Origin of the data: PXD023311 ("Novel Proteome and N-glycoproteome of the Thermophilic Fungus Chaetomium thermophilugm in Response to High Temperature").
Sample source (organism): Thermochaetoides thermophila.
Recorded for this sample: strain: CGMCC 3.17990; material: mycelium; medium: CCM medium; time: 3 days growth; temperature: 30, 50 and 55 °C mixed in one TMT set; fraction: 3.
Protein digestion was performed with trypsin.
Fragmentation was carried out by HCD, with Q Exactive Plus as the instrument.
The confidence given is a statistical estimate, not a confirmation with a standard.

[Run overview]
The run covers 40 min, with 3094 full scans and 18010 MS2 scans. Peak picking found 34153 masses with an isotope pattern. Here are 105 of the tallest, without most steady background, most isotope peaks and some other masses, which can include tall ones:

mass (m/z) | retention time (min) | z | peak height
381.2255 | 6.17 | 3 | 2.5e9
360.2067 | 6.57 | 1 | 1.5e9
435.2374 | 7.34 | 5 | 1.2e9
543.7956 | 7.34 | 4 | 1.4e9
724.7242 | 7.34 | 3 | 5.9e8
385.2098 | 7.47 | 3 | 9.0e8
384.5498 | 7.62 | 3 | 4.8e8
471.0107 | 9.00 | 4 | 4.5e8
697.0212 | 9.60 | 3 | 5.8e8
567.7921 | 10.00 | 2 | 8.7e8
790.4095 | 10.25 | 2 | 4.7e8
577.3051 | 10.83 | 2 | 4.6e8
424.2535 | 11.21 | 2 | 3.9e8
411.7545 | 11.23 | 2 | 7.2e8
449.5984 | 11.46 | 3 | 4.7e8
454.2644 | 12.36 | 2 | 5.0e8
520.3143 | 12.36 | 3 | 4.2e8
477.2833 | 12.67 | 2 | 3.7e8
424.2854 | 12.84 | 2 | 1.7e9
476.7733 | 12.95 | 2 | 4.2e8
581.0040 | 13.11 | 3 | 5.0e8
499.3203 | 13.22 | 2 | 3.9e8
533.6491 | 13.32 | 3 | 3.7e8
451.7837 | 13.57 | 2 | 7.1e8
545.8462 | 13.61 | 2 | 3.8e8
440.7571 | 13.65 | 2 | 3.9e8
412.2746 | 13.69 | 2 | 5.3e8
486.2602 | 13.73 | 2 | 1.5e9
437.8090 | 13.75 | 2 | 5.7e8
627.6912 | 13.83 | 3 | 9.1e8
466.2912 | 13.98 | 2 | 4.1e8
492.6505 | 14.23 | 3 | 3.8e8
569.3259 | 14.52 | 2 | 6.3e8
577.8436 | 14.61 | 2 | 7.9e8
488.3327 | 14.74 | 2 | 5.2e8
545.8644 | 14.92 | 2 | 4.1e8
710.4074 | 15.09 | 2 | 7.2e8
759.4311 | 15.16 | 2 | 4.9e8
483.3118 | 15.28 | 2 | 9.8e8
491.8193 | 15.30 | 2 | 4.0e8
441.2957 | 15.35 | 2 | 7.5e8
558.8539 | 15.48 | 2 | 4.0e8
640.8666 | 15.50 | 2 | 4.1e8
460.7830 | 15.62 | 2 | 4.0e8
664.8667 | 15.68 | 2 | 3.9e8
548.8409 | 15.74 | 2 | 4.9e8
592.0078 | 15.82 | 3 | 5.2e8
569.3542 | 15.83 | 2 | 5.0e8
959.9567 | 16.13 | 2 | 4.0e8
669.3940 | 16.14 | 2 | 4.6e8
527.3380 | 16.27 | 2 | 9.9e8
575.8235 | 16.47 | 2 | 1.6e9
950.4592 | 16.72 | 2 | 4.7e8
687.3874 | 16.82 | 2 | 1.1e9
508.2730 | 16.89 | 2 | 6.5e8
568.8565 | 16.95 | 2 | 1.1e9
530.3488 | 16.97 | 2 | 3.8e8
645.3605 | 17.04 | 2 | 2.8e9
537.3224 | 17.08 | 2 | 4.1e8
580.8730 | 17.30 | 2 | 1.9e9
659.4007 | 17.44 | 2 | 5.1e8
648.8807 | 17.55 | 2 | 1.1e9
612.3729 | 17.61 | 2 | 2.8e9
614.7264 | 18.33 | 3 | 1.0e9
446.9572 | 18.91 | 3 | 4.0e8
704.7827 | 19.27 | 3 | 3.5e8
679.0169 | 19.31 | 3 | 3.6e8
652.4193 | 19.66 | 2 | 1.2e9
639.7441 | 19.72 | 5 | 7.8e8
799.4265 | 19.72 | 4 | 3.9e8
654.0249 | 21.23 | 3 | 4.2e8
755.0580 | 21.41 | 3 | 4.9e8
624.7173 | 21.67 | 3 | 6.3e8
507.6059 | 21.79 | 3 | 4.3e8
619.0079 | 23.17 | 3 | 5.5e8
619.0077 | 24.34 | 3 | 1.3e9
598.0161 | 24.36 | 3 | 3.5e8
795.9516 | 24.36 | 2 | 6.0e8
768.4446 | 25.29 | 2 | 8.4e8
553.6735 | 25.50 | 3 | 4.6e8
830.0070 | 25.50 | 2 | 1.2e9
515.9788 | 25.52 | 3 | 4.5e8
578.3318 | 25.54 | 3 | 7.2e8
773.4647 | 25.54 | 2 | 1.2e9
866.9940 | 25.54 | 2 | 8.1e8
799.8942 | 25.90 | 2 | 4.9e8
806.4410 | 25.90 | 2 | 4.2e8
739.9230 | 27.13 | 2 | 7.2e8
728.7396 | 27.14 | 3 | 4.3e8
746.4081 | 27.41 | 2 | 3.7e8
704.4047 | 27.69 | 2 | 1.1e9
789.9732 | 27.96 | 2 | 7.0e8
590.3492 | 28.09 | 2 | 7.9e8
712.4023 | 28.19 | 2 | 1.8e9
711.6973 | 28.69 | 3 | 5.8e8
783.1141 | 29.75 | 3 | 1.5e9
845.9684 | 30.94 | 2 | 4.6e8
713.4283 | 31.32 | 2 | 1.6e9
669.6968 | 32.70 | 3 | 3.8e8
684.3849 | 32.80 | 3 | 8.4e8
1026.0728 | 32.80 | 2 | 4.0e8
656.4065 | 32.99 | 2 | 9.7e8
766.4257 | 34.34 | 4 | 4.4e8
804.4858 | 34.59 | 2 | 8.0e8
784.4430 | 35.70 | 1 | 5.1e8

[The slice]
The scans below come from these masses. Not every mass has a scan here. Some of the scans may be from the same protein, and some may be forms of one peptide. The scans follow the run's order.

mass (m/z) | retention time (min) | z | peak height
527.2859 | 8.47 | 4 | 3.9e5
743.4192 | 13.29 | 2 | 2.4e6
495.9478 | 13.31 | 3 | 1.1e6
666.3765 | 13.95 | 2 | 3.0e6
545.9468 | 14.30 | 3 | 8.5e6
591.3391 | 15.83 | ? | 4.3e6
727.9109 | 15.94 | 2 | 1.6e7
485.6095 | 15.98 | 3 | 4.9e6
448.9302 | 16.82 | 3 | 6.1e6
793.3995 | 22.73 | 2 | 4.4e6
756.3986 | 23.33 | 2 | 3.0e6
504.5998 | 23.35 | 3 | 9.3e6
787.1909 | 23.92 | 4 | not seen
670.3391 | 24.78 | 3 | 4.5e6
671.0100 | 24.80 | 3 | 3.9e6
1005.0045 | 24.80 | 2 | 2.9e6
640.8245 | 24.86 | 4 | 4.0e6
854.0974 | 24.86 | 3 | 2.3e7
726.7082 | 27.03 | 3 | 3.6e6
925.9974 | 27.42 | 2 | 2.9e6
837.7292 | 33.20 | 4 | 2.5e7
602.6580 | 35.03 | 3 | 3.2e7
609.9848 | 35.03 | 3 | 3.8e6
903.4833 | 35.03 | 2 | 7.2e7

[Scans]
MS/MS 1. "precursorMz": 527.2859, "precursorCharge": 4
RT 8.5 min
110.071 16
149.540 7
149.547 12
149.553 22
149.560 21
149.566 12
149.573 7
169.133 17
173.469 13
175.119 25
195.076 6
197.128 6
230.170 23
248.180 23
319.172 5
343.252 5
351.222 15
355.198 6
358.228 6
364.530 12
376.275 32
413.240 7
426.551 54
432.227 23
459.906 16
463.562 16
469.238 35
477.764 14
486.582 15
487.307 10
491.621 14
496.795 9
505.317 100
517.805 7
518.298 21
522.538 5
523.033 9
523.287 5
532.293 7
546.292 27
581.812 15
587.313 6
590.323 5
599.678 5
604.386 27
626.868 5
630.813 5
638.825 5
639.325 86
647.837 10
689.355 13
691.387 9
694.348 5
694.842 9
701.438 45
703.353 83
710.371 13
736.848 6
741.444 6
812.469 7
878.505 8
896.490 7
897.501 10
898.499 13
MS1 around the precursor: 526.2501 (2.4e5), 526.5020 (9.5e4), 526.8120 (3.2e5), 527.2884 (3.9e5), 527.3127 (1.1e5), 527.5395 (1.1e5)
Peptide call: (tmt)-QPVRDEHADQPVEK(tmt) (fairly high)
Assigned peaks:
* 376.275 = y1
* 505.317 = y2
* 604.386 = y3
* 701.438 = y4
* 351.222 = y4^2
* 358.228 = b1
* 413.240 = b5^2
* 477.764 = b6^2
* 546.292 = b7^2
* 364.530 = b7^3
* 581.812 = b8^2
* 639.325 = b9^2
* 426.551 = b9^3
* 703.353 = b10^2
* 469.238 = b10^3
* 487.307 = y2-H2O
* 812.469 = y5-NH3
* 630.813 = b9-NH3^2
* 694.348 = b10-H2O^2
* 694.842 = b10-NH3^2
* 523.033 = precursor-NH3^4
* 169.133 = int. PV-CO
* 197.128 = int. PV
* 110.071 = immonium H
* 230.170 = cleaved tag
* 523.287 = precursor-NH3^4 isotope

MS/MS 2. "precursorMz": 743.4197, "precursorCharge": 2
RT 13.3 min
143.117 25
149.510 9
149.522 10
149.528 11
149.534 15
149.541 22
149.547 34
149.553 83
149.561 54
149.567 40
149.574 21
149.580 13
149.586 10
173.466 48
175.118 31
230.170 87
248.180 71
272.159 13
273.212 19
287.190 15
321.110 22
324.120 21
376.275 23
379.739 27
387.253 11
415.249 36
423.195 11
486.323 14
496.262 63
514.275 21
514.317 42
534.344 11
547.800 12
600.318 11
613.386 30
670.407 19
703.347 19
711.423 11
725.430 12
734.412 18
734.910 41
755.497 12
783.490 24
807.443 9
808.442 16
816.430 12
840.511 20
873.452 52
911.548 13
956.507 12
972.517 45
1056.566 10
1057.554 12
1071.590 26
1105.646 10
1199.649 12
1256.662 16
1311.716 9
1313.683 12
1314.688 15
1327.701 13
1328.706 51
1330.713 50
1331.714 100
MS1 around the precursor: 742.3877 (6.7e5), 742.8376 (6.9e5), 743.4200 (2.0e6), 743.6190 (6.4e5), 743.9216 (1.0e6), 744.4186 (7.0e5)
Peptide call: (tmt)-GQVVGLGAGQQSR (high)
Assigned peaks:
* 175.118 = y1
* 703.347 = y7
* 816.430 = y8
* 873.452 = y9
* 972.517 = y10
* 1071.590 = y11
* 1199.649 = y12
* 287.190 = b1
* 415.249 = b2
* 514.317 = b3
* 613.386 = b4
* 670.407 = b5
* 783.490 = b6
* 840.511 = b7
* 911.548 = b8
* 1311.716 = b12
* 387.253 = a2
* 486.323 = a3
* 755.497 = a6
* 734.412 = precursor-H2O^2
* 734.910 = precursor-NH3^2
* 230.170 = cleaved tag

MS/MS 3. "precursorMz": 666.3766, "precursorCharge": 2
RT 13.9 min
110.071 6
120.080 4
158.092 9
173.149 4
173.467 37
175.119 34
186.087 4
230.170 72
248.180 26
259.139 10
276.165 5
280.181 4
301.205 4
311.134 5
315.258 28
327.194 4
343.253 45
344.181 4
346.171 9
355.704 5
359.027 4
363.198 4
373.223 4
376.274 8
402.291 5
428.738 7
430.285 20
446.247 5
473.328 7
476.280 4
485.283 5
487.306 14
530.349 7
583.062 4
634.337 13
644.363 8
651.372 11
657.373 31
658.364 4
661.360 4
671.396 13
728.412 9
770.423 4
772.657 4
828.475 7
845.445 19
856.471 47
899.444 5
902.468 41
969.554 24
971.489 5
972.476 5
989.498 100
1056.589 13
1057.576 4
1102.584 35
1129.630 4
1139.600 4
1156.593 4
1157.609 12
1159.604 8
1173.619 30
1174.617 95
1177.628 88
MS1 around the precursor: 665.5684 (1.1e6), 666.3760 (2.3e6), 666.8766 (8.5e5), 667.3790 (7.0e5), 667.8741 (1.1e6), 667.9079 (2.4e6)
Peptide call: (tmt)-LSGPSGQLSTR (high)
Assigned peaks:
* 175.119 = y1
* 276.165 = y2
* 363.198 = y3
* 476.280 = y4
* 661.360 = y6
* 845.445 = y8
* 902.468 = y9
* 989.498 = y10
* 343.253 = b1
* 430.285 = b2
* 487.306 = b3
* 671.396 = b5
* 728.412 = b6
* 856.471 = b7
* 969.554 = b8
* 1056.589 = b9
* 158.092 = y1-NH3
* 259.139 = y2-NH3
* 346.171 = y3-NH3
* 971.489 = y10-H2O
* 972.476 = y10-NH3
* 315.258 = a1
* 402.291 = a2
* 828.475 = a7
* 657.373 = precursor-H2O^2
* 186.087 = int. GQ
* 230.170 = cleaved tag

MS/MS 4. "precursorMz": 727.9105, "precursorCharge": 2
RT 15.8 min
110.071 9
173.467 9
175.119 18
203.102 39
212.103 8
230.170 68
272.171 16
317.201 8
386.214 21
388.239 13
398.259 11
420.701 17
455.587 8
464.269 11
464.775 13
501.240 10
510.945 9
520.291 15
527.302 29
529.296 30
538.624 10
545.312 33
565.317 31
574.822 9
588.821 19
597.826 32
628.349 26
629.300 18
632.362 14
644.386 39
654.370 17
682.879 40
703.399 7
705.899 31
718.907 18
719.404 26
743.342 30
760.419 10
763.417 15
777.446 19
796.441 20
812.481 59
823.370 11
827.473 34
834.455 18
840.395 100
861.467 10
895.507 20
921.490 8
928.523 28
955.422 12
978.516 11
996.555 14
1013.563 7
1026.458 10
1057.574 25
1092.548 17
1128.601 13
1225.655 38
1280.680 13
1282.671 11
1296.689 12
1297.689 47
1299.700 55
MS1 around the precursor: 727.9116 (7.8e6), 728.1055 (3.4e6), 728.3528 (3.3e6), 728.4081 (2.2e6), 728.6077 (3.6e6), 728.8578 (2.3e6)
Peptide call: (tmt)-PAETPAVTLGNR (high)
Assigned peaks:
* 175.119 = y1
* 827.473 = y8
* 928.523 = y9
* 1128.601 = y11
* 398.259 = b2
* 527.302 = b3
* 628.349 = b4
* 796.441 = b6
* 895.507 = b7
* 996.555 = b8
* 718.907 = precursor-H2O^2
* 719.404 = precursor-NH3^2
* 230.170 = cleaved tag

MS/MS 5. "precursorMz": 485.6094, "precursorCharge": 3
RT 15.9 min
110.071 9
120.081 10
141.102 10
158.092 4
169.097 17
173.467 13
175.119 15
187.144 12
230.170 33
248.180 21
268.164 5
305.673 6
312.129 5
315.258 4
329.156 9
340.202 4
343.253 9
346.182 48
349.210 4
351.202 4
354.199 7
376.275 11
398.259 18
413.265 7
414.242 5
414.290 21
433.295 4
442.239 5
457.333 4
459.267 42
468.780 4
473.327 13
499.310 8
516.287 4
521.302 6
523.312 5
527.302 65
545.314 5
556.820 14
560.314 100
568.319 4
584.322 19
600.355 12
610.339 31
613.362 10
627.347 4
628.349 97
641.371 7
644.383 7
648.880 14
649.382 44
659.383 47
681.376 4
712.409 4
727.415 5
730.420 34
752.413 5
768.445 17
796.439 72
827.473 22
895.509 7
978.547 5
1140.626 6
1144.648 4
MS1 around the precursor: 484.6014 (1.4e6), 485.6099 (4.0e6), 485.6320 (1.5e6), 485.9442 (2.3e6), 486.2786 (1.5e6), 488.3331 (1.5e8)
Same neutral mass as scan 4, in a different charge state and at about the same time. Shared peaks include that scan's b2, b3, b4, b6, b7, y1 and y8.
Peptide call: (tmt)-PAETPAVTLGNR (high)
Assigned peaks:
* 175.119 = y1
* 346.182 = y3
* 459.267 = y4
* 560.314 = y5
* 659.383 = y6
* 730.420 = y7
* 827.473 = y8
* 414.242 = y8^2
* 398.259 = b2
* 527.302 = b3
* 628.349 = b4
* 796.439 = b6
* 895.509 = b7
* 158.092 = y1-NH3
* 329.156 = y3-NH3
* 442.239 = y4-NH3
* 641.371 = y6-H2O
* 712.409 = y7-H2O
* 610.339 = b4-H2O
* 978.547 = b8-H2O
* 499.310 = a3
* 600.355 = a4
* 768.445 = a6
* 141.102 = int. PA-CO
* 169.097 = int. PA
* 268.164 = int. PAV
* 230.170 = cleaved tag

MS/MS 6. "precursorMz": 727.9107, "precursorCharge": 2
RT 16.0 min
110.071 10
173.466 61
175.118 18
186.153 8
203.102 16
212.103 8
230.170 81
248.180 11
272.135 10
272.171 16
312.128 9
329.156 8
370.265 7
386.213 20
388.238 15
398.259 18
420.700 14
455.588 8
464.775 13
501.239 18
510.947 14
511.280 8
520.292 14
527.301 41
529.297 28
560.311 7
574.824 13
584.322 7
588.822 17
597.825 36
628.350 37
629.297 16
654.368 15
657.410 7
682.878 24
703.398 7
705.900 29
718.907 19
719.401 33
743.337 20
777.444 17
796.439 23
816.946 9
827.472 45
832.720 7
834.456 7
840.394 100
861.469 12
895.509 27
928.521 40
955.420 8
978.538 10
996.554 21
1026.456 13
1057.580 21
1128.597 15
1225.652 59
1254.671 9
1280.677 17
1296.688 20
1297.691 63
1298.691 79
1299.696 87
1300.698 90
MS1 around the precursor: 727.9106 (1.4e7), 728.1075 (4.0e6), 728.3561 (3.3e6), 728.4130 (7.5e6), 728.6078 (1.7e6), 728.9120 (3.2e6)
The same precursor as scan 4 and at about the same time. The peaks in common include scan 4's b4, b6, b7, b8, y1, y8, y9 and y11.
Peptide call: (tmt)-PAETPAVTLGNR (high)
Assigned peaks:
* 175.118 = y1
* 560.311 = y5
* 827.472 = y8
* 928.521 = y9
* 1128.597 = y11
* 398.259 = b2
* 527.301 = b3
* 628.350 = b4
* 796.439 = b6
* 895.509 = b7
* 996.554 = b8
* 272.135 = y2-NH3
* 329.156 = y3-NH3
* 978.538 = b8-H2O
* 370.265 = a2
* 718.907 = precursor-H2O^2
* 719.401 = precursor-NH3^2
* 230.170 = cleaved tag

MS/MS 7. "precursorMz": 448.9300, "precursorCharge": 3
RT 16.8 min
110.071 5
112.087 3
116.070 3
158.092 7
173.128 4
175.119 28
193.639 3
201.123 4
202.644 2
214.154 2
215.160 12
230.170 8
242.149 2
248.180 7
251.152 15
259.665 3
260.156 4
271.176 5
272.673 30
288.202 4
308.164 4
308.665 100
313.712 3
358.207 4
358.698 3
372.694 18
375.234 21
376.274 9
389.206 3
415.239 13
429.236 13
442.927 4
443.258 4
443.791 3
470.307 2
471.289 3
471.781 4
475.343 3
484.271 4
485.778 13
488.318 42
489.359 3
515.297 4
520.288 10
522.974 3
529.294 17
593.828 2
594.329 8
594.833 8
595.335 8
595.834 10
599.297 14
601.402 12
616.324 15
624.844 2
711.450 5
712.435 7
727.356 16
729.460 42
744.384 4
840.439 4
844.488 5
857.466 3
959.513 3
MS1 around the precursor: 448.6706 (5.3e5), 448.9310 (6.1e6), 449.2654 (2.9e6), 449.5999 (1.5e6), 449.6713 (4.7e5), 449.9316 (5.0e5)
Peptide call: (tmt)-RDDQILSLR (high)
Assigned peaks:
* 175.119 = y1
* 288.202 = y2
* 375.234 = y3
* 488.318 = y4
* 601.402 = y5
* 729.460 = y6
* 844.488 = y7
* 959.513 = y8
* 193.639 = b1^2
* 251.152 = b2^2
* 616.324 = b3
* 308.665 = b3^2
* 744.384 = b4
* 372.694 = b4^2
* 857.466 = b5
* 429.236 = b5^2
* 485.778 = b6^2
* 529.294 = b7^2
* 158.092 = y1-NH3
* 271.176 = y2-NH3
* 358.207 = y3-NH3
* 470.307 = y4-H2O
* 471.289 = y4-NH3
* 711.450 = y6-H2O
* 712.435 = y6-NH3
* 484.271 = b2-NH3
* 242.149 = b2-H2O^2
* 599.297 = b3-NH3
* 727.356 = b4-NH3
* 840.439 = b5-NH3
* 520.288 = b7-H2O^2
* 442.927 = precursor-H2O^3
* 443.258 = precursor-NH3^3
* 173.128 = int. LS-CO
* 201.123 = int. LS
* 112.087 = immonium R-NH3
* 230.170 = cleaved tag

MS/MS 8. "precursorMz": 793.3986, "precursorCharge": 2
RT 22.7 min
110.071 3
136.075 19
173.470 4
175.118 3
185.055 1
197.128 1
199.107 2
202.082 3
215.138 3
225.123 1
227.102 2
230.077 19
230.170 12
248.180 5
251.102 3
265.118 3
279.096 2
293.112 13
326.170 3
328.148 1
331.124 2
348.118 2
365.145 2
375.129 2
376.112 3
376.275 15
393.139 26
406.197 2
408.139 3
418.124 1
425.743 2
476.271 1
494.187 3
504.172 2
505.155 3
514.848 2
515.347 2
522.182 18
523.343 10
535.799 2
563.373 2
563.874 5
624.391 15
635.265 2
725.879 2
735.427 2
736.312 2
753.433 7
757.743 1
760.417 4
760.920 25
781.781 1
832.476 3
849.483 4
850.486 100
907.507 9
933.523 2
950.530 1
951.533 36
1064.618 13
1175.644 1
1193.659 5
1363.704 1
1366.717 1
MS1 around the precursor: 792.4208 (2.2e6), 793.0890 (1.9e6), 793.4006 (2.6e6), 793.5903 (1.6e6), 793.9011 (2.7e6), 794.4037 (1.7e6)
Peptide call: NDYEITPETFK(tmt) (high)
Assigned peaks:
* 376.275 = y1
* 523.343 = y2
* 624.391 = y3
* 753.433 = y4
* 850.486 = y5
* 425.743 = y5^2
* 951.533 = y6
* 476.271 = y6^2
* 1064.618 = y7
* 1193.659 = y8
* 230.077 = b2
* 393.139 = b3
* 522.182 = b4
* 635.265 = b5
* 736.312 = b6
* 735.427 = y4-H2O
* 832.476 = y5-H2O
* 933.523 = y6-H2O
* 1175.644 = y8-H2O
* 375.129 = b3-H2O
* 376.112 = b3-NH3
* 504.172 = b4-H2O
* 505.155 = b4-NH3
* 202.082 = a2
* 365.145 = a3
* 494.187 = a4
* 197.128 = int. IT-H2O
* 199.107 = int. TP
* 215.138 = int. IT
* 227.102 = int. PE
* 251.102 = int. DY-CO
* 265.118 = int. YE-CO
* 279.096 = int. DY
* 293.112 = int. YE
* 328.148 = int. TPE
* 406.197 = int. YEI
* 408.139 = int. DYE
* 136.075 = immonium Y
* 230.170 = cleaved tag

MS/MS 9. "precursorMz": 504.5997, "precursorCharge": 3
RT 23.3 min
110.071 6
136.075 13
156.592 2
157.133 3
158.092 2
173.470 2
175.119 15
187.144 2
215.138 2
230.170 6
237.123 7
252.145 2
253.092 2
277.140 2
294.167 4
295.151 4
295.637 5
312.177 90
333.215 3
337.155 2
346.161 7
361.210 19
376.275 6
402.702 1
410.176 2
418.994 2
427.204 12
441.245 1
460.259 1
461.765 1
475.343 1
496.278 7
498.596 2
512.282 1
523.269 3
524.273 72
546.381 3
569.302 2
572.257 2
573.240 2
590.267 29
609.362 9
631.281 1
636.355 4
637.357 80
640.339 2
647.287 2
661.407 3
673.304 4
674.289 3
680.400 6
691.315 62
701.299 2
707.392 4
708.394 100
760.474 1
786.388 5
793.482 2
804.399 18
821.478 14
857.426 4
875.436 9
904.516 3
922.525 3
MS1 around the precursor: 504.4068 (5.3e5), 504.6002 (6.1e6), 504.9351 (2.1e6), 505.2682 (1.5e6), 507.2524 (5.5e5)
Peptide call: (tmt)-MYLALTYDHR (high)
Assigned peaks:
* 175.119 = y1
* 312.177 = y2
* 156.592 = y2^2
* 427.204 = y3
* 590.267 = y4
* 295.637 = y4^2
* 691.315 = y5
* 346.161 = y5^2
* 804.399 = y6
* 402.702 = y6^2
* 875.436 = y7
* 361.210 = b1
* 524.273 = b2
* 637.357 = b3
* 708.394 = b4
* 821.478 = b5
* 922.525 = b6
* 158.092 = y1-NH3
* 294.167 = y2-H2O
* 295.151 = y2-NH3
* 410.176 = y3-NH3
* 572.257 = y4-H2O
* 573.240 = y4-NH3
* 673.304 = y5-H2O
* 674.289 = y5-NH3
* 337.155 = y5-H2O^2
* 786.388 = y6-H2O
* 857.426 = y7-H2O
* 904.516 = b6-H2O
* 333.215 = a1
* 496.278 = a2
* 609.362 = a3
* 680.400 = a4
* 793.482 = a5
* 498.596 = precursor-H2O^3
* 187.144 = int. LT-CO
* 215.138 = int. LT
* 253.092 = int. DH
* 110.071 = immonium H
* 136.075 = immonium Y
* 230.170 = cleaved tag

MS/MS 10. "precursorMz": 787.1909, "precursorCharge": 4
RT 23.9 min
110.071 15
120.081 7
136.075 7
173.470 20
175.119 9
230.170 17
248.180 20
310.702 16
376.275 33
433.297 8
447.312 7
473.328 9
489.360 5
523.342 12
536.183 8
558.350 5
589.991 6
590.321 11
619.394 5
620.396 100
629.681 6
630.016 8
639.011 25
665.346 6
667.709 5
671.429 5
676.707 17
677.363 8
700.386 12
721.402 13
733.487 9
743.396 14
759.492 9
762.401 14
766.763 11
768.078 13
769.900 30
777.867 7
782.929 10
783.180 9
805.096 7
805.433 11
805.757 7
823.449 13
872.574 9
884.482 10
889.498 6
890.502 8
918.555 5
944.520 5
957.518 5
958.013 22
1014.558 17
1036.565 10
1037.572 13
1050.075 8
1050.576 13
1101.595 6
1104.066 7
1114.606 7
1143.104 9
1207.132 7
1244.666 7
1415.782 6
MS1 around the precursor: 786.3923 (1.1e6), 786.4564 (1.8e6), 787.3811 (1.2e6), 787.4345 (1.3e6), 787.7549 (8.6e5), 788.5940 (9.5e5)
Peptide call: (tmt)-YGTNPH(cam)QK(tmt)PASAFIAEGQLPFK(tmt) (medium)
Assigned peaks:
* 376.275 = y1
* 523.342 = y2
* 620.396 = y3
* 310.702 = y3^2
* 733.487 = y4
* 918.555 = y6
* 665.346 = b4
* 762.401 = b5
* 721.402 = b8^2
* 884.482 = b12^2
* 589.991 = b12^3
* 958.013 = b13^2
* 639.011 = b13^3
* 1014.558 = b14^2
* 676.707 = b14^3
* 1050.075 = b15^2
* 700.386 = b15^3
* 1114.606 = b16^2
* 743.396 = b16^3
* 1143.104 = b17^2
* 1207.132 = b18^2
* 805.096 = b18^3
* 782.929 = precursor-NH3^4
* 110.071 = immonium H
* 120.081 = immonium F
* 136.075 = immonium Y
* 230.170 = cleaved tag
* 590.321 = b12^3 isotope
* 783.180 = precursor-NH3^4 isotope
* 805.433 = b18^3 isotope
* 1050.576 = b15^2 isotope

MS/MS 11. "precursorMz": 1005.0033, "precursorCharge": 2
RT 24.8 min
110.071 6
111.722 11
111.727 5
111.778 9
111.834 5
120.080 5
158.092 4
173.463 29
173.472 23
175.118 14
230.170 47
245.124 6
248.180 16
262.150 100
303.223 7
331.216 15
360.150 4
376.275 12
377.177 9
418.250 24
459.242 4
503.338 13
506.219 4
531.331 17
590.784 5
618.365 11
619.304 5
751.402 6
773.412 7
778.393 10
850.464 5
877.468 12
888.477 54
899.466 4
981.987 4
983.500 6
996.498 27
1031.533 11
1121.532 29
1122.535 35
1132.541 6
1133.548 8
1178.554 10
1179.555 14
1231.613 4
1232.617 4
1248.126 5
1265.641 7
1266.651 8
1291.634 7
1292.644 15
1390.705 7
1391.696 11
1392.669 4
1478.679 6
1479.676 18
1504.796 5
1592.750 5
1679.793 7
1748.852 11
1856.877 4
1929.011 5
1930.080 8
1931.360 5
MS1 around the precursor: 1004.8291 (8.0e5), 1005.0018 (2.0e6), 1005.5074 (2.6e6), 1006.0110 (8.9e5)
Peptide call: (tmt)-TSISC(cam)VEDGLVIEDSR (high)
Assigned peaks:
* 175.118 = y1
* 262.150 = y2
* 377.177 = y3
* 506.219 = y4
* 619.304 = y5
* 888.477 = y8
* 1132.541 = y10
* 1231.613 = y11
* 1478.679 = y13
* 331.216 = b1
* 418.250 = b2
* 531.331 = b3
* 618.365 = b4
* 778.393 = b5
* 877.468 = b6
* 1121.532 = b8
* 1178.554 = b9
* 1291.634 = b10
* 1390.705 = b11
* 158.092 = y1-NH3
* 245.124 = y2-NH3
* 360.150 = y3-NH3
* 303.223 = a1
* 503.338 = a3
* 996.498 = precursor-NH3^2
* 230.170 = cleaved tag
* 1122.535 = b8 isotope
* 1133.548 = y10 isotope
* 1179.555 = b9 isotope
* 1232.617 = y11 isotope
* 1391.696 = b11 isotope

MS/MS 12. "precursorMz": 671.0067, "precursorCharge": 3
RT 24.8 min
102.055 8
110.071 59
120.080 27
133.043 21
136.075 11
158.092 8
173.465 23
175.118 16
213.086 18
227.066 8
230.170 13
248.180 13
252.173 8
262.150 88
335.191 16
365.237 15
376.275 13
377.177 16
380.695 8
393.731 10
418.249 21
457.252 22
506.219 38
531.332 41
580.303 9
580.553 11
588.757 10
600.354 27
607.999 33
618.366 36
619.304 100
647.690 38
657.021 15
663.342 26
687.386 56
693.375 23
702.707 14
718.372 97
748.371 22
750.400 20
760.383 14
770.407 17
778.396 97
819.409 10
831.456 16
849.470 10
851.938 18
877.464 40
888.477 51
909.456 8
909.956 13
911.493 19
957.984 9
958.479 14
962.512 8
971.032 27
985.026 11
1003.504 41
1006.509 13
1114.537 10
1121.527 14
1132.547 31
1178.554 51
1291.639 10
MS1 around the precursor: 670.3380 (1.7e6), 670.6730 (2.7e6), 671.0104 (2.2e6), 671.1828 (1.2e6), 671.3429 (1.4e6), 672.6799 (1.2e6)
Peptide call: (tmt)-TSISC(cam)VEDGLVIEDSR selected as M+2 (high)
Assigned peaks:
* 175.118 = y1
* 262.150 = y2
* 377.177 = y3
* 506.219 = y4
* 619.304 = y5
* 718.372 = y6
* 831.456 = y7
* 888.477 = y8
* 1003.504 = y9
* 1132.547 = y10
* 418.249 = b2
* 531.332 = b3
* 618.366 = b4
* 778.396 = b5
* 877.464 = b6
* 1006.509 = b7
* 1121.527 = b8
* 1178.554 = b9
* 1291.639 = b10
* 158.092 = y1-NH3
* 1114.537 = y10-H2O
* 600.354 = b4-H2O
* 760.383 = b5-H2O
* 750.400 = a5
* 849.470 = a6
* 102.055 = immonium E
* 133.043 = immonium C(cam)
* 230.170 = cleaved tag

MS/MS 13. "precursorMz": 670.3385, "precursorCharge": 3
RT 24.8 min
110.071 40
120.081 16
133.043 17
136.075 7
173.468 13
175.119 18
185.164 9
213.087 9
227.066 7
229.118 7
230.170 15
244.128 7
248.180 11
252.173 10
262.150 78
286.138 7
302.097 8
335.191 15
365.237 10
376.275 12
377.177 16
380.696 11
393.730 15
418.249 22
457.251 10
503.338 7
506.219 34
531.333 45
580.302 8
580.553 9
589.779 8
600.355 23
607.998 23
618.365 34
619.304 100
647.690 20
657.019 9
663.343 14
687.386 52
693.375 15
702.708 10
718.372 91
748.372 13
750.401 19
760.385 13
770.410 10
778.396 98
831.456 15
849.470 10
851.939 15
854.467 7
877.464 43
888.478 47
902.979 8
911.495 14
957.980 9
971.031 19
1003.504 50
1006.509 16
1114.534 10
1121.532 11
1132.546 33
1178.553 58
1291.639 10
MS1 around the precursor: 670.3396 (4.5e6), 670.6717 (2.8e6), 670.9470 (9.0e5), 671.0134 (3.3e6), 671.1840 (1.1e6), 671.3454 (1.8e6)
Same neutral mass as scan 11, in a different charge state and at about the same time. Recurring here: that scan's b10, y1, y2, y3, y4, y5, y8 and y10.
Peptide call: (tmt)-TSISC(cam)VEDGLVIEDSR (high)
Assigned peaks:
* 175.119 = y1
* 262.150 = y2
* 377.177 = y3
* 506.219 = y4
* 619.304 = y5
* 718.372 = y6
* 831.456 = y7
* 888.478 = y8
* 1003.504 = y9
* 1132.546 = y10
* 418.249 = b2
* 531.333 = b3
* 618.365 = b4
* 778.396 = b5
* 877.464 = b6
* 1006.509 = b7
* 1121.532 = b8
* 1178.553 = b9
* 1291.639 = b10
* 1114.534 = y10-H2O
* 600.355 = b4-H2O
* 760.385 = b5-H2O
* 503.338 = a3
* 750.401 = a5
* 849.470 = a6
* 229.118 = int. VE
* 286.138 = int. DGL
* 302.097 = int. EDG
* 133.043 = immonium C(cam)
* 230.170 = cleaved tag

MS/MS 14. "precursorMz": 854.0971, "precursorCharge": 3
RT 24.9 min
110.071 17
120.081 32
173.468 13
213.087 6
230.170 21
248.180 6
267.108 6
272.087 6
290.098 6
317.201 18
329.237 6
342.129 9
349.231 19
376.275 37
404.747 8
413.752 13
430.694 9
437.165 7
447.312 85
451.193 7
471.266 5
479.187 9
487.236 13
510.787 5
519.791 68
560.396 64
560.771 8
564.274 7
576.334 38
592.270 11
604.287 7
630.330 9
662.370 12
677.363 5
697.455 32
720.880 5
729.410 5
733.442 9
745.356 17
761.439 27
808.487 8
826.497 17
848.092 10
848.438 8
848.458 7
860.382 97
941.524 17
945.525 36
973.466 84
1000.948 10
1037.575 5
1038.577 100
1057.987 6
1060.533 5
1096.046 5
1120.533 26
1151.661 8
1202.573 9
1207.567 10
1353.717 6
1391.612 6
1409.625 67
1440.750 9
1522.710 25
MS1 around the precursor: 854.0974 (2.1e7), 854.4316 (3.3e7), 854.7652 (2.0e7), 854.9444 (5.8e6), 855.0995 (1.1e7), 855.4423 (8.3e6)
Peptide call: (tmt)-SPSEDDLFSSDLPDEHLAK(tmt) (high)
Assigned peaks:
* 376.275 = y1
* 447.312 = y2
* 560.396 = y3
* 697.455 = y4
* 349.231 = y4^2
* 826.497 = y5
* 413.752 = y5^2
* 941.524 = y6
* 471.266 = y6^2
* 1038.577 = y7
* 519.791 = y7^2
* 1151.661 = y8
* 576.334 = y8^2
* 1353.717 = y10
* 677.363 = y10^2
* 1440.750 = y11
* 720.880 = y11^2
* 317.201 = b1
* 630.330 = b4
* 745.356 = b5
* 860.382 = b6
* 973.466 = b7
* 1120.533 = b8
* 1207.567 = b9
* 1409.625 = b11
* 1522.710 = b12
* 1000.948 = b16^2
* 808.487 = y5-H2O
* 404.747 = y5-H2O^2
* 510.787 = y7-H2O^2
* 1391.612 = b11-H2O
* 848.092 = precursor-H2O^3
* 213.087 = int. PD
* 267.108 = int. EH
* 272.087 = int. SSD-H2O
* 290.098 = int. SSD
* 342.129 = int. PDE
* 437.165 = int. FSSD
* 479.187 = int. PDEH
* 592.270 = int. PDEHL
* 110.071 = immonium H
* 120.081 = immonium F
* 230.170 = cleaved tag

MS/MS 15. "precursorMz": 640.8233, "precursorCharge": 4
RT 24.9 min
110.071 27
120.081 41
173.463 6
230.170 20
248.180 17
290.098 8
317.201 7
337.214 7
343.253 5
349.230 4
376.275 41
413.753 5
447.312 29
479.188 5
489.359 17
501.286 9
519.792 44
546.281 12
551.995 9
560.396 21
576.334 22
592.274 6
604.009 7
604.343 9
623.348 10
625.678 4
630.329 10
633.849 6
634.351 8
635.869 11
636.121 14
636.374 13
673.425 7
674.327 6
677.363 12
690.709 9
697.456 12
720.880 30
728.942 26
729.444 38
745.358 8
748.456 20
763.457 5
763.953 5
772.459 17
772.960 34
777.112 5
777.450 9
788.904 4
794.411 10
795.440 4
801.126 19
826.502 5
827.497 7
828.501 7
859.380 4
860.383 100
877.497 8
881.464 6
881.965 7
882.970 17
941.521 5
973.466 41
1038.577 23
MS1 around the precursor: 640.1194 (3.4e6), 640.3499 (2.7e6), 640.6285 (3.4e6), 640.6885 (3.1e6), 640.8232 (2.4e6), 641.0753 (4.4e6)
Same neutral mass as scan 14, in a different charge state and at about the same time. Shared peaks include that scan's y5, y5^2, y6, y7, y7^2, y8^2, y10^2 and y11^2.
Peptide call: (tmt)-SPSEDDLFSSDLPDEHLAK(tmt) (high)
Assigned peaks:
* 376.275 = y1
* 447.312 = y2
* 560.396 = y3
* 697.456 = y4
* 349.230 = y4^2
* 826.502 = y5
* 413.753 = y5^2
* 941.521 = y6
* 1038.577 = y7
* 519.792 = y7^2
* 576.334 = y8^2
* 633.849 = y9^2
* 677.363 = y10^2
* 720.880 = y11^2
* 794.411 = y12^2
* 317.201 = b1
* 501.286 = b3
* 630.329 = b4
* 745.358 = b5
* 860.383 = b6
* 973.466 = b7
* 290.098 = int. SSD
* 479.188 = int. PDEH
* 592.274 = int. PDEHL
* 110.071 = immonium H
* 120.081 = immonium F
* 230.170 = cleaved tag
* 634.351 = y9^2 isotope

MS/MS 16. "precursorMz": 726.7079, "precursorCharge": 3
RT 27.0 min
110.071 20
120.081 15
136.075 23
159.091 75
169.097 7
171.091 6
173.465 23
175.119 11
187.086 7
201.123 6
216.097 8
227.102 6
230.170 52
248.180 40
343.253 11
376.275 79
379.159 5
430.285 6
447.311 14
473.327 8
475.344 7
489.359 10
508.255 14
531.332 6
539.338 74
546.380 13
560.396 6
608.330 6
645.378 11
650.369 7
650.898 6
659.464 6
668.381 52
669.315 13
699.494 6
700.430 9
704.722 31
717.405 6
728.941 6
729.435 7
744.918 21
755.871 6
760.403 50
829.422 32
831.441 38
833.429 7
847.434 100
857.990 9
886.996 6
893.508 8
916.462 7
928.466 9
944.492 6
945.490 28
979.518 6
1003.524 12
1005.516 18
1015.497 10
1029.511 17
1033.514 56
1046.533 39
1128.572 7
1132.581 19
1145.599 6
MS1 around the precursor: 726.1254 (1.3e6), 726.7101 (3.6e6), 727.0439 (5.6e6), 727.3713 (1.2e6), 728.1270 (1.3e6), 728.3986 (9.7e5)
Peptide call: (tmt)-LSTNDSWVTNYEYK(tmt) (high)
Assigned peaks:
* 376.275 = y1
* 539.338 = y2
* 668.381 = y3
* 831.441 = y4
* 945.490 = y5
* 1046.533 = y6
* 1145.599 = y7
* 343.253 = b1
* 430.285 = b2
* 531.332 = b3
* 645.378 = b4
* 760.403 = b5
* 847.434 = b6
* 1033.514 = b7
* 1132.581 = b8
* 650.369 = y3-H2O
* 928.466 = y5-NH3
* 1029.511 = y6-NH3
* 1128.572 = y7-NH3
* 829.422 = b6-H2O
* 1015.497 = b7-H2O
* 1005.516 = a7
* 201.123 = int. VT
* 216.097 = int. TN
* 379.159 = int. TNY
* 136.075 = immonium Y
* 159.091 = immonium W
* 230.170 = cleaved tag

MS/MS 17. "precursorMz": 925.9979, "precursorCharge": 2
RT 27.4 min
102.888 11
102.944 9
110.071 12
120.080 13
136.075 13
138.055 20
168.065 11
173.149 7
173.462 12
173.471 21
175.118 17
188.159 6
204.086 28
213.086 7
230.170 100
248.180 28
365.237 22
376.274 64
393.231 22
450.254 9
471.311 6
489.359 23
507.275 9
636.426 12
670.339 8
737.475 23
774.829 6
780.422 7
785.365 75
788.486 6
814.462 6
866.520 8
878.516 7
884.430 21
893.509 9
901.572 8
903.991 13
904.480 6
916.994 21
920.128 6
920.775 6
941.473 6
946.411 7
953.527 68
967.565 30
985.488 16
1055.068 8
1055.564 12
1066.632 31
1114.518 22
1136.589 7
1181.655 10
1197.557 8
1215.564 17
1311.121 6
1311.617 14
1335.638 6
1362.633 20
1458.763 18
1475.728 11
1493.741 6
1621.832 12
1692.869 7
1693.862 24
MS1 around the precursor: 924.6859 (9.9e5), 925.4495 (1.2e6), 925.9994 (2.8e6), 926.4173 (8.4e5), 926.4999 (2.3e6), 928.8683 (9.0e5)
Peptide call: (tmt)-YGGYDVTETFIK(tmt) (high)
Assigned peaks:
* 376.274 = y1
* 489.359 = y2
* 636.426 = y3
* 737.475 = y4
* 866.520 = y5
* 967.565 = y6
* 1066.632 = y7
* 1181.655 = y8
* 1458.763 = y11
* 393.231 = b1
* 450.254 = b2
* 507.275 = b3
* 670.339 = b4
* 785.365 = b5
* 884.430 = b6
* 985.488 = b7
* 1114.518 = b8
* 1215.564 = b9
* 1362.633 = b10
* 1475.728 = b11
* 1197.557 = b9-H2O
* 365.237 = a1
* 916.994 = precursor-H2O^2
* 120.080 = immonium F
* 136.075 = immonium Y
* 230.170 = cleaved tag

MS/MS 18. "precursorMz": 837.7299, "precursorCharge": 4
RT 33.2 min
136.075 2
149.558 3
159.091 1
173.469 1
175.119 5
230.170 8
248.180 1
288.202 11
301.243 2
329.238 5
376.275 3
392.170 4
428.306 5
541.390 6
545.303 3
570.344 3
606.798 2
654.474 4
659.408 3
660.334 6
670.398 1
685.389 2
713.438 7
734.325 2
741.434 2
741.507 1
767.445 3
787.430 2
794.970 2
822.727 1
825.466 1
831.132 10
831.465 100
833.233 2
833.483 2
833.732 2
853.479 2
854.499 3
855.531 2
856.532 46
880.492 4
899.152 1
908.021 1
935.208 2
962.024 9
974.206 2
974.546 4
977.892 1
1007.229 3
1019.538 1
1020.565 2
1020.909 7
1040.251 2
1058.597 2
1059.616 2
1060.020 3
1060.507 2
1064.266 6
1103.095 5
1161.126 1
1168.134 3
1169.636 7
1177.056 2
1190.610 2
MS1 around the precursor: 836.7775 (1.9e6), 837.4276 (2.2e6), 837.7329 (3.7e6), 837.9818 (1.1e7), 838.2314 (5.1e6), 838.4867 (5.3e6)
Peptide call: (tmt)-VVILSDPK(tmt)DYPEFLK(tmt)ELEAGEIR (high)
Assigned peaks:
* 175.119 = y1
* 288.202 = y2
* 545.303 = y5
* 787.430 = y7
* 767.445 = y11^2
* 880.492 = y13^2
* 962.024 = y14^2
* 1019.538 = y15^2
* 831.465 = y17^3
* 974.206 = y21^3
* 1007.229 = y22^3
* 329.238 = b1
* 428.306 = b2
* 541.390 = b3
* 654.474 = b4
* 741.507 = b5
* 856.532 = b6
* 713.438 = b9^2
* 794.970 = b10^2
* 908.021 = b12^2
* 854.499 = b16^3
* 935.208 = b18^3
* 977.892 = b20^3
* 1020.909 = b21^3
* 1058.597 = b22^3
* 301.243 = a1
* 833.233 = precursor-H2O^4
* 570.344 = int. DPK(tmt)
* 136.075 = immonium Y
* 230.170 = cleaved tag
* 833.483 = precursor-H2O^4 isotope
* 833.732 = precursor-H2O^4 2nd isotope
* 974.546 = y21^3 isotope

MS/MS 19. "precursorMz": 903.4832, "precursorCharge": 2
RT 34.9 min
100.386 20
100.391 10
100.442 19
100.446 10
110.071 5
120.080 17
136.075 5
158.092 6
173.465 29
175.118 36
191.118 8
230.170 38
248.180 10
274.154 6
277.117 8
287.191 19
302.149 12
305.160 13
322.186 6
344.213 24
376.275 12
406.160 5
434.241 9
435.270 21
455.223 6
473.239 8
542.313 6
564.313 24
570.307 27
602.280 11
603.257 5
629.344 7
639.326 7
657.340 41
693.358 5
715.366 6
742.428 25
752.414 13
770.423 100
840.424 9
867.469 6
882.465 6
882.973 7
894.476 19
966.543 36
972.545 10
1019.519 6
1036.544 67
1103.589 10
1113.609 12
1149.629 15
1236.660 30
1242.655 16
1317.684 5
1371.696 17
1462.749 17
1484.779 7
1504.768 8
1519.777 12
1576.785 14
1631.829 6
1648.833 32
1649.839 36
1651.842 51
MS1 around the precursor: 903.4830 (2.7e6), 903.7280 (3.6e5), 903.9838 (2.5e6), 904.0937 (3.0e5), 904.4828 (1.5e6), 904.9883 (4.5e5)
Peptide call: (tmt)-GGPESLPVFEELFR (high)
Assigned peaks:
* 175.118 = y1
* 322.186 = y2
* 435.270 = y3
* 564.313 = y4
* 693.358 = y5
* 840.424 = y6
* 1036.544 = y8
* 1149.629 = y9
* 1236.660 = y10
* 1462.749 = y12
* 1519.777 = y13
* 287.191 = b1
* 344.213 = b2
* 570.307 = b4
* 657.340 = b5
* 770.423 = b6
* 867.469 = b7
* 966.543 = b8
* 1113.609 = b9
* 1242.655 = b10
* 1371.696 = b11
* 1484.779 = b12
* 158.092 = y1-NH3
* 305.160 = y2-NH3
* 1019.519 = y8-NH3
* 639.326 = b5-H2O
* 752.414 = b6-H2O
* 542.313 = a4
* 629.344 = a5
* 742.428 = a6
* 894.476 = precursor-H2O^2
* 277.117 = int. FE
* 406.160 = int. FEE
* 473.239 = int. PVFE
* 602.280 = int. PVFEE
* 715.366 = int. PVFEEL
* 120.080 = immonium F
* 230.170 = cleaved tag

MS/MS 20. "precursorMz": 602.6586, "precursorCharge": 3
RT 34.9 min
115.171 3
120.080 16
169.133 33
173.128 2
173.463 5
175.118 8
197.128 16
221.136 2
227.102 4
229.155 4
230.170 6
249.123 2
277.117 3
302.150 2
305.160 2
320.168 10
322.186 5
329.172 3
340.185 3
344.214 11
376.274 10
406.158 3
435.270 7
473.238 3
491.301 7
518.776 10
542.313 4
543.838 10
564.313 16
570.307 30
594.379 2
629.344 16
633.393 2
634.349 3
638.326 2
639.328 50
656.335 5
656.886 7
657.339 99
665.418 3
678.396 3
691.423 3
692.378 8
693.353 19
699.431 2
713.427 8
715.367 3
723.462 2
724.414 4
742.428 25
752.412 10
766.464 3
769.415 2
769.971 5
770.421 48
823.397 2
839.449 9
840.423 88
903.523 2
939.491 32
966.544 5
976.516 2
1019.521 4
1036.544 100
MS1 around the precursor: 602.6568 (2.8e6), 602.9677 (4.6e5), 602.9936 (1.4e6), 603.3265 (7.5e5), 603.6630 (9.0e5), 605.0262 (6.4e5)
The same neutral mass as scan 19, in a different charge state and at about the same time. Shared peaks include scan 19's b8, y1, y2, y3, y4, y5, y6 and y8.
Peptide call: (tmt)-GGPESLPVFEELFR (high)
Assigned peaks:
* 175.118 = y1
* 322.186 = y2
* 435.270 = y3
* 564.313 = y4
* 693.353 = y5
* 840.423 = y6
* 939.491 = y7
* 1036.544 = y8
* 518.776 = y8^2
* 344.214 = b2
* 570.307 = b4
* 657.339 = b5
* 770.421 = b6
* 966.544 = b8
* 305.160 = y2-NH3
* 823.397 = y6-NH3
* 1019.521 = y8-NH3
* 639.328 = b5-H2O
* 752.412 = b6-H2O
* 542.313 = a4
* 629.344 = a5
* 742.428 = a6
* 169.133 = int. PV-CO
* 197.128 = int. PV
* 227.102 = int. PE
* 249.123 = int. FE-CO
* 277.117 = int. FE
* 406.158 = int. FEE
* 473.238 = int. PVFE
* 715.367 = int. PVFEEL
* 120.080 = immonium F
* 230.170 = cleaved tag
Apparently also in the isolation window: (tmt)-EIWAK(tmt)PELILPELLHTAAFK(tmt) [z=5] - y1 376.274, y3 594.379, y4 665.418, y5 766.464, y6 903.523

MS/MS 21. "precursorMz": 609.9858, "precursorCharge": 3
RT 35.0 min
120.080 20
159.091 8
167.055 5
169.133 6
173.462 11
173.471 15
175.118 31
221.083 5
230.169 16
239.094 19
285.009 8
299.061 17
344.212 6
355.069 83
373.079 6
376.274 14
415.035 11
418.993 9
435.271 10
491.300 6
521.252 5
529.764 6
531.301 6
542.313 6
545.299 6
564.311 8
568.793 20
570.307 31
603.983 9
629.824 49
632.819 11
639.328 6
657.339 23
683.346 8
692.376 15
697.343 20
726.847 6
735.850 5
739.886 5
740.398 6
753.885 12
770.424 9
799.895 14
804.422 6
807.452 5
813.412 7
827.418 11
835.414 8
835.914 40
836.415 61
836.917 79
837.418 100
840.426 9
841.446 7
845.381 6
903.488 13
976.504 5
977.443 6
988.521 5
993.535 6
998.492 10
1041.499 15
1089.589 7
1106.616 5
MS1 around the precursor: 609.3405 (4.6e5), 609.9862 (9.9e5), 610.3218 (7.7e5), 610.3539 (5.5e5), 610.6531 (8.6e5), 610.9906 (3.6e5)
Peptide call: no peptide assigned

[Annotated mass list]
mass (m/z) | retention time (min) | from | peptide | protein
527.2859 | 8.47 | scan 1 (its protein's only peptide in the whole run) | (tmt)-QPVRDEHADQPVEK(tmt) | P-type phospholipid transporter (G0SHD4) (rests on one peptide)
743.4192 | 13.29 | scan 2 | (tmt)-GQVVGLGAGQQSR | Putative bifunctional purine biosynthesis protein (G0SCN7)
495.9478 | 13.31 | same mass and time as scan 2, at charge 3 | (tmt)-GQVVGLGAGQQSR | Putative bifunctional purine biosynthesis protein (G0SCN7)
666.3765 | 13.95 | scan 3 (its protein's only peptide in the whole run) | (tmt)-LSGPSGQLSTR | Phosphatase-like protein (G0S3J2) (rests on one peptide)
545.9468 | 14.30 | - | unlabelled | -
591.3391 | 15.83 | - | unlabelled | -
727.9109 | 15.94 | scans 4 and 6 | (tmt)-PAETPAVTLGNR | dihydrolipoyllysine-residue succinyltransferase (G0SAX9)
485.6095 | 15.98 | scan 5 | (tmt)-PAETPAVTLGNR | dihydrolipoyllysine-residue succinyltransferase (G0SAX9)
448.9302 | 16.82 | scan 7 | (tmt)-RDDQILSLR | Putative actin-related protein (G0S519)
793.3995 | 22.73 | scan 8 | NDYEITPETFK(tmt) | Putative bifunctional purine biosynthesis protein (G0SCN7)
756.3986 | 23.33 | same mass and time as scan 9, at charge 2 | (tmt)-MYLALTYDHR | dihydrolipoyllysine-residue succinyltransferase (G0SAX9)
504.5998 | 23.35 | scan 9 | (tmt)-MYLALTYDHR | dihydrolipoyllysine-residue succinyltransferase (G0SAX9)
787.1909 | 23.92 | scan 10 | (tmt)-YGTNPH(cam)QK(tmt)PASAFIAEGQLPFK(tmt) (uncertain) | Putative bifunctional purine biosynthesis protein (G0SCN7), if the peptide is right
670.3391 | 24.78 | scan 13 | (tmt)-TSISC(cam)VEDGLVIEDSR | Putative actin-related protein (G0S519)
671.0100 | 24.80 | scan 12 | (tmt)-TSISC(cam)VEDGLVIEDSR selected as M+2 | Putative actin-related protein (G0S519)
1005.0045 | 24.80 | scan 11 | (tmt)-TSISC(cam)VEDGLVIEDSR | Putative actin-related protein (G0S519)
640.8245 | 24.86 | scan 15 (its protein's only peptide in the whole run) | (tmt)-SPSEDDLFSSDLPDEHLAK(tmt) | Hydrolase-like protein (G0S4D4) (rests on one peptide)
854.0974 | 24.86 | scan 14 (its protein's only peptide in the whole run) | (tmt)-SPSEDDLFSSDLPDEHLAK(tmt) | Hydrolase-like protein (G0S4D4) (rests on one peptide)
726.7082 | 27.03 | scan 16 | (tmt)-LSTNDSWVTNYEYK(tmt) | Putative actin-related protein (G0S519)
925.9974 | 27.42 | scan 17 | (tmt)-YGGYDVTETFIK(tmt) | Putative actin-related protein (G0S519)
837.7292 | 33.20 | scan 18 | (tmt)-VVILSDPK(tmt)DYPEFLK(tmt)ELEAGEIR | Putative bifunctional purine biosynthesis protein (G0SCN7)
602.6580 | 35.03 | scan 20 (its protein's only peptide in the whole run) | (tmt)-GGPESLPVFEELFR | Eukaryotic translation initiation factor 3 subunit L (G0S6U7) (rests on one peptide)
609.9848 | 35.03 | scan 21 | unlabelled | -
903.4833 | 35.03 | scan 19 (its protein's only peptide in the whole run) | (tmt)-GGPESLPVFEELFR | Eukaryotic translation initiation factor 3 subunit L (G0S6U7) (rests on one peptide)

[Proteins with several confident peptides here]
- Scans 2, 8 and 18: 3 peptides of Putative bifunctional purine biosynthesis protein (CTHT_0057880, G0SCN7, Chaetomium thermophilum). These scans cover residues 142-164, 390-400 and 439-451 of its 593 residues. Scan 10 may belong here too.
- Scans 4, 5, 6 and 9: 2 peptides of dihydrolipoyllysine-residue succinyltransferase (CTHT_0048180, G0SAX9, Chaetomium thermophilum). These scans cover residues 176-187 and 385-394 of its 420 residues.
- Scans 7, 11, 12, 13, 16 and 17: 4 peptides of Putative actin-related protein (CTHT_0023770, G0S519, Chaetomium thermophilum). These scans cover residues 45-53, 359-374, 379-390 and 719-732 of its 747 residues.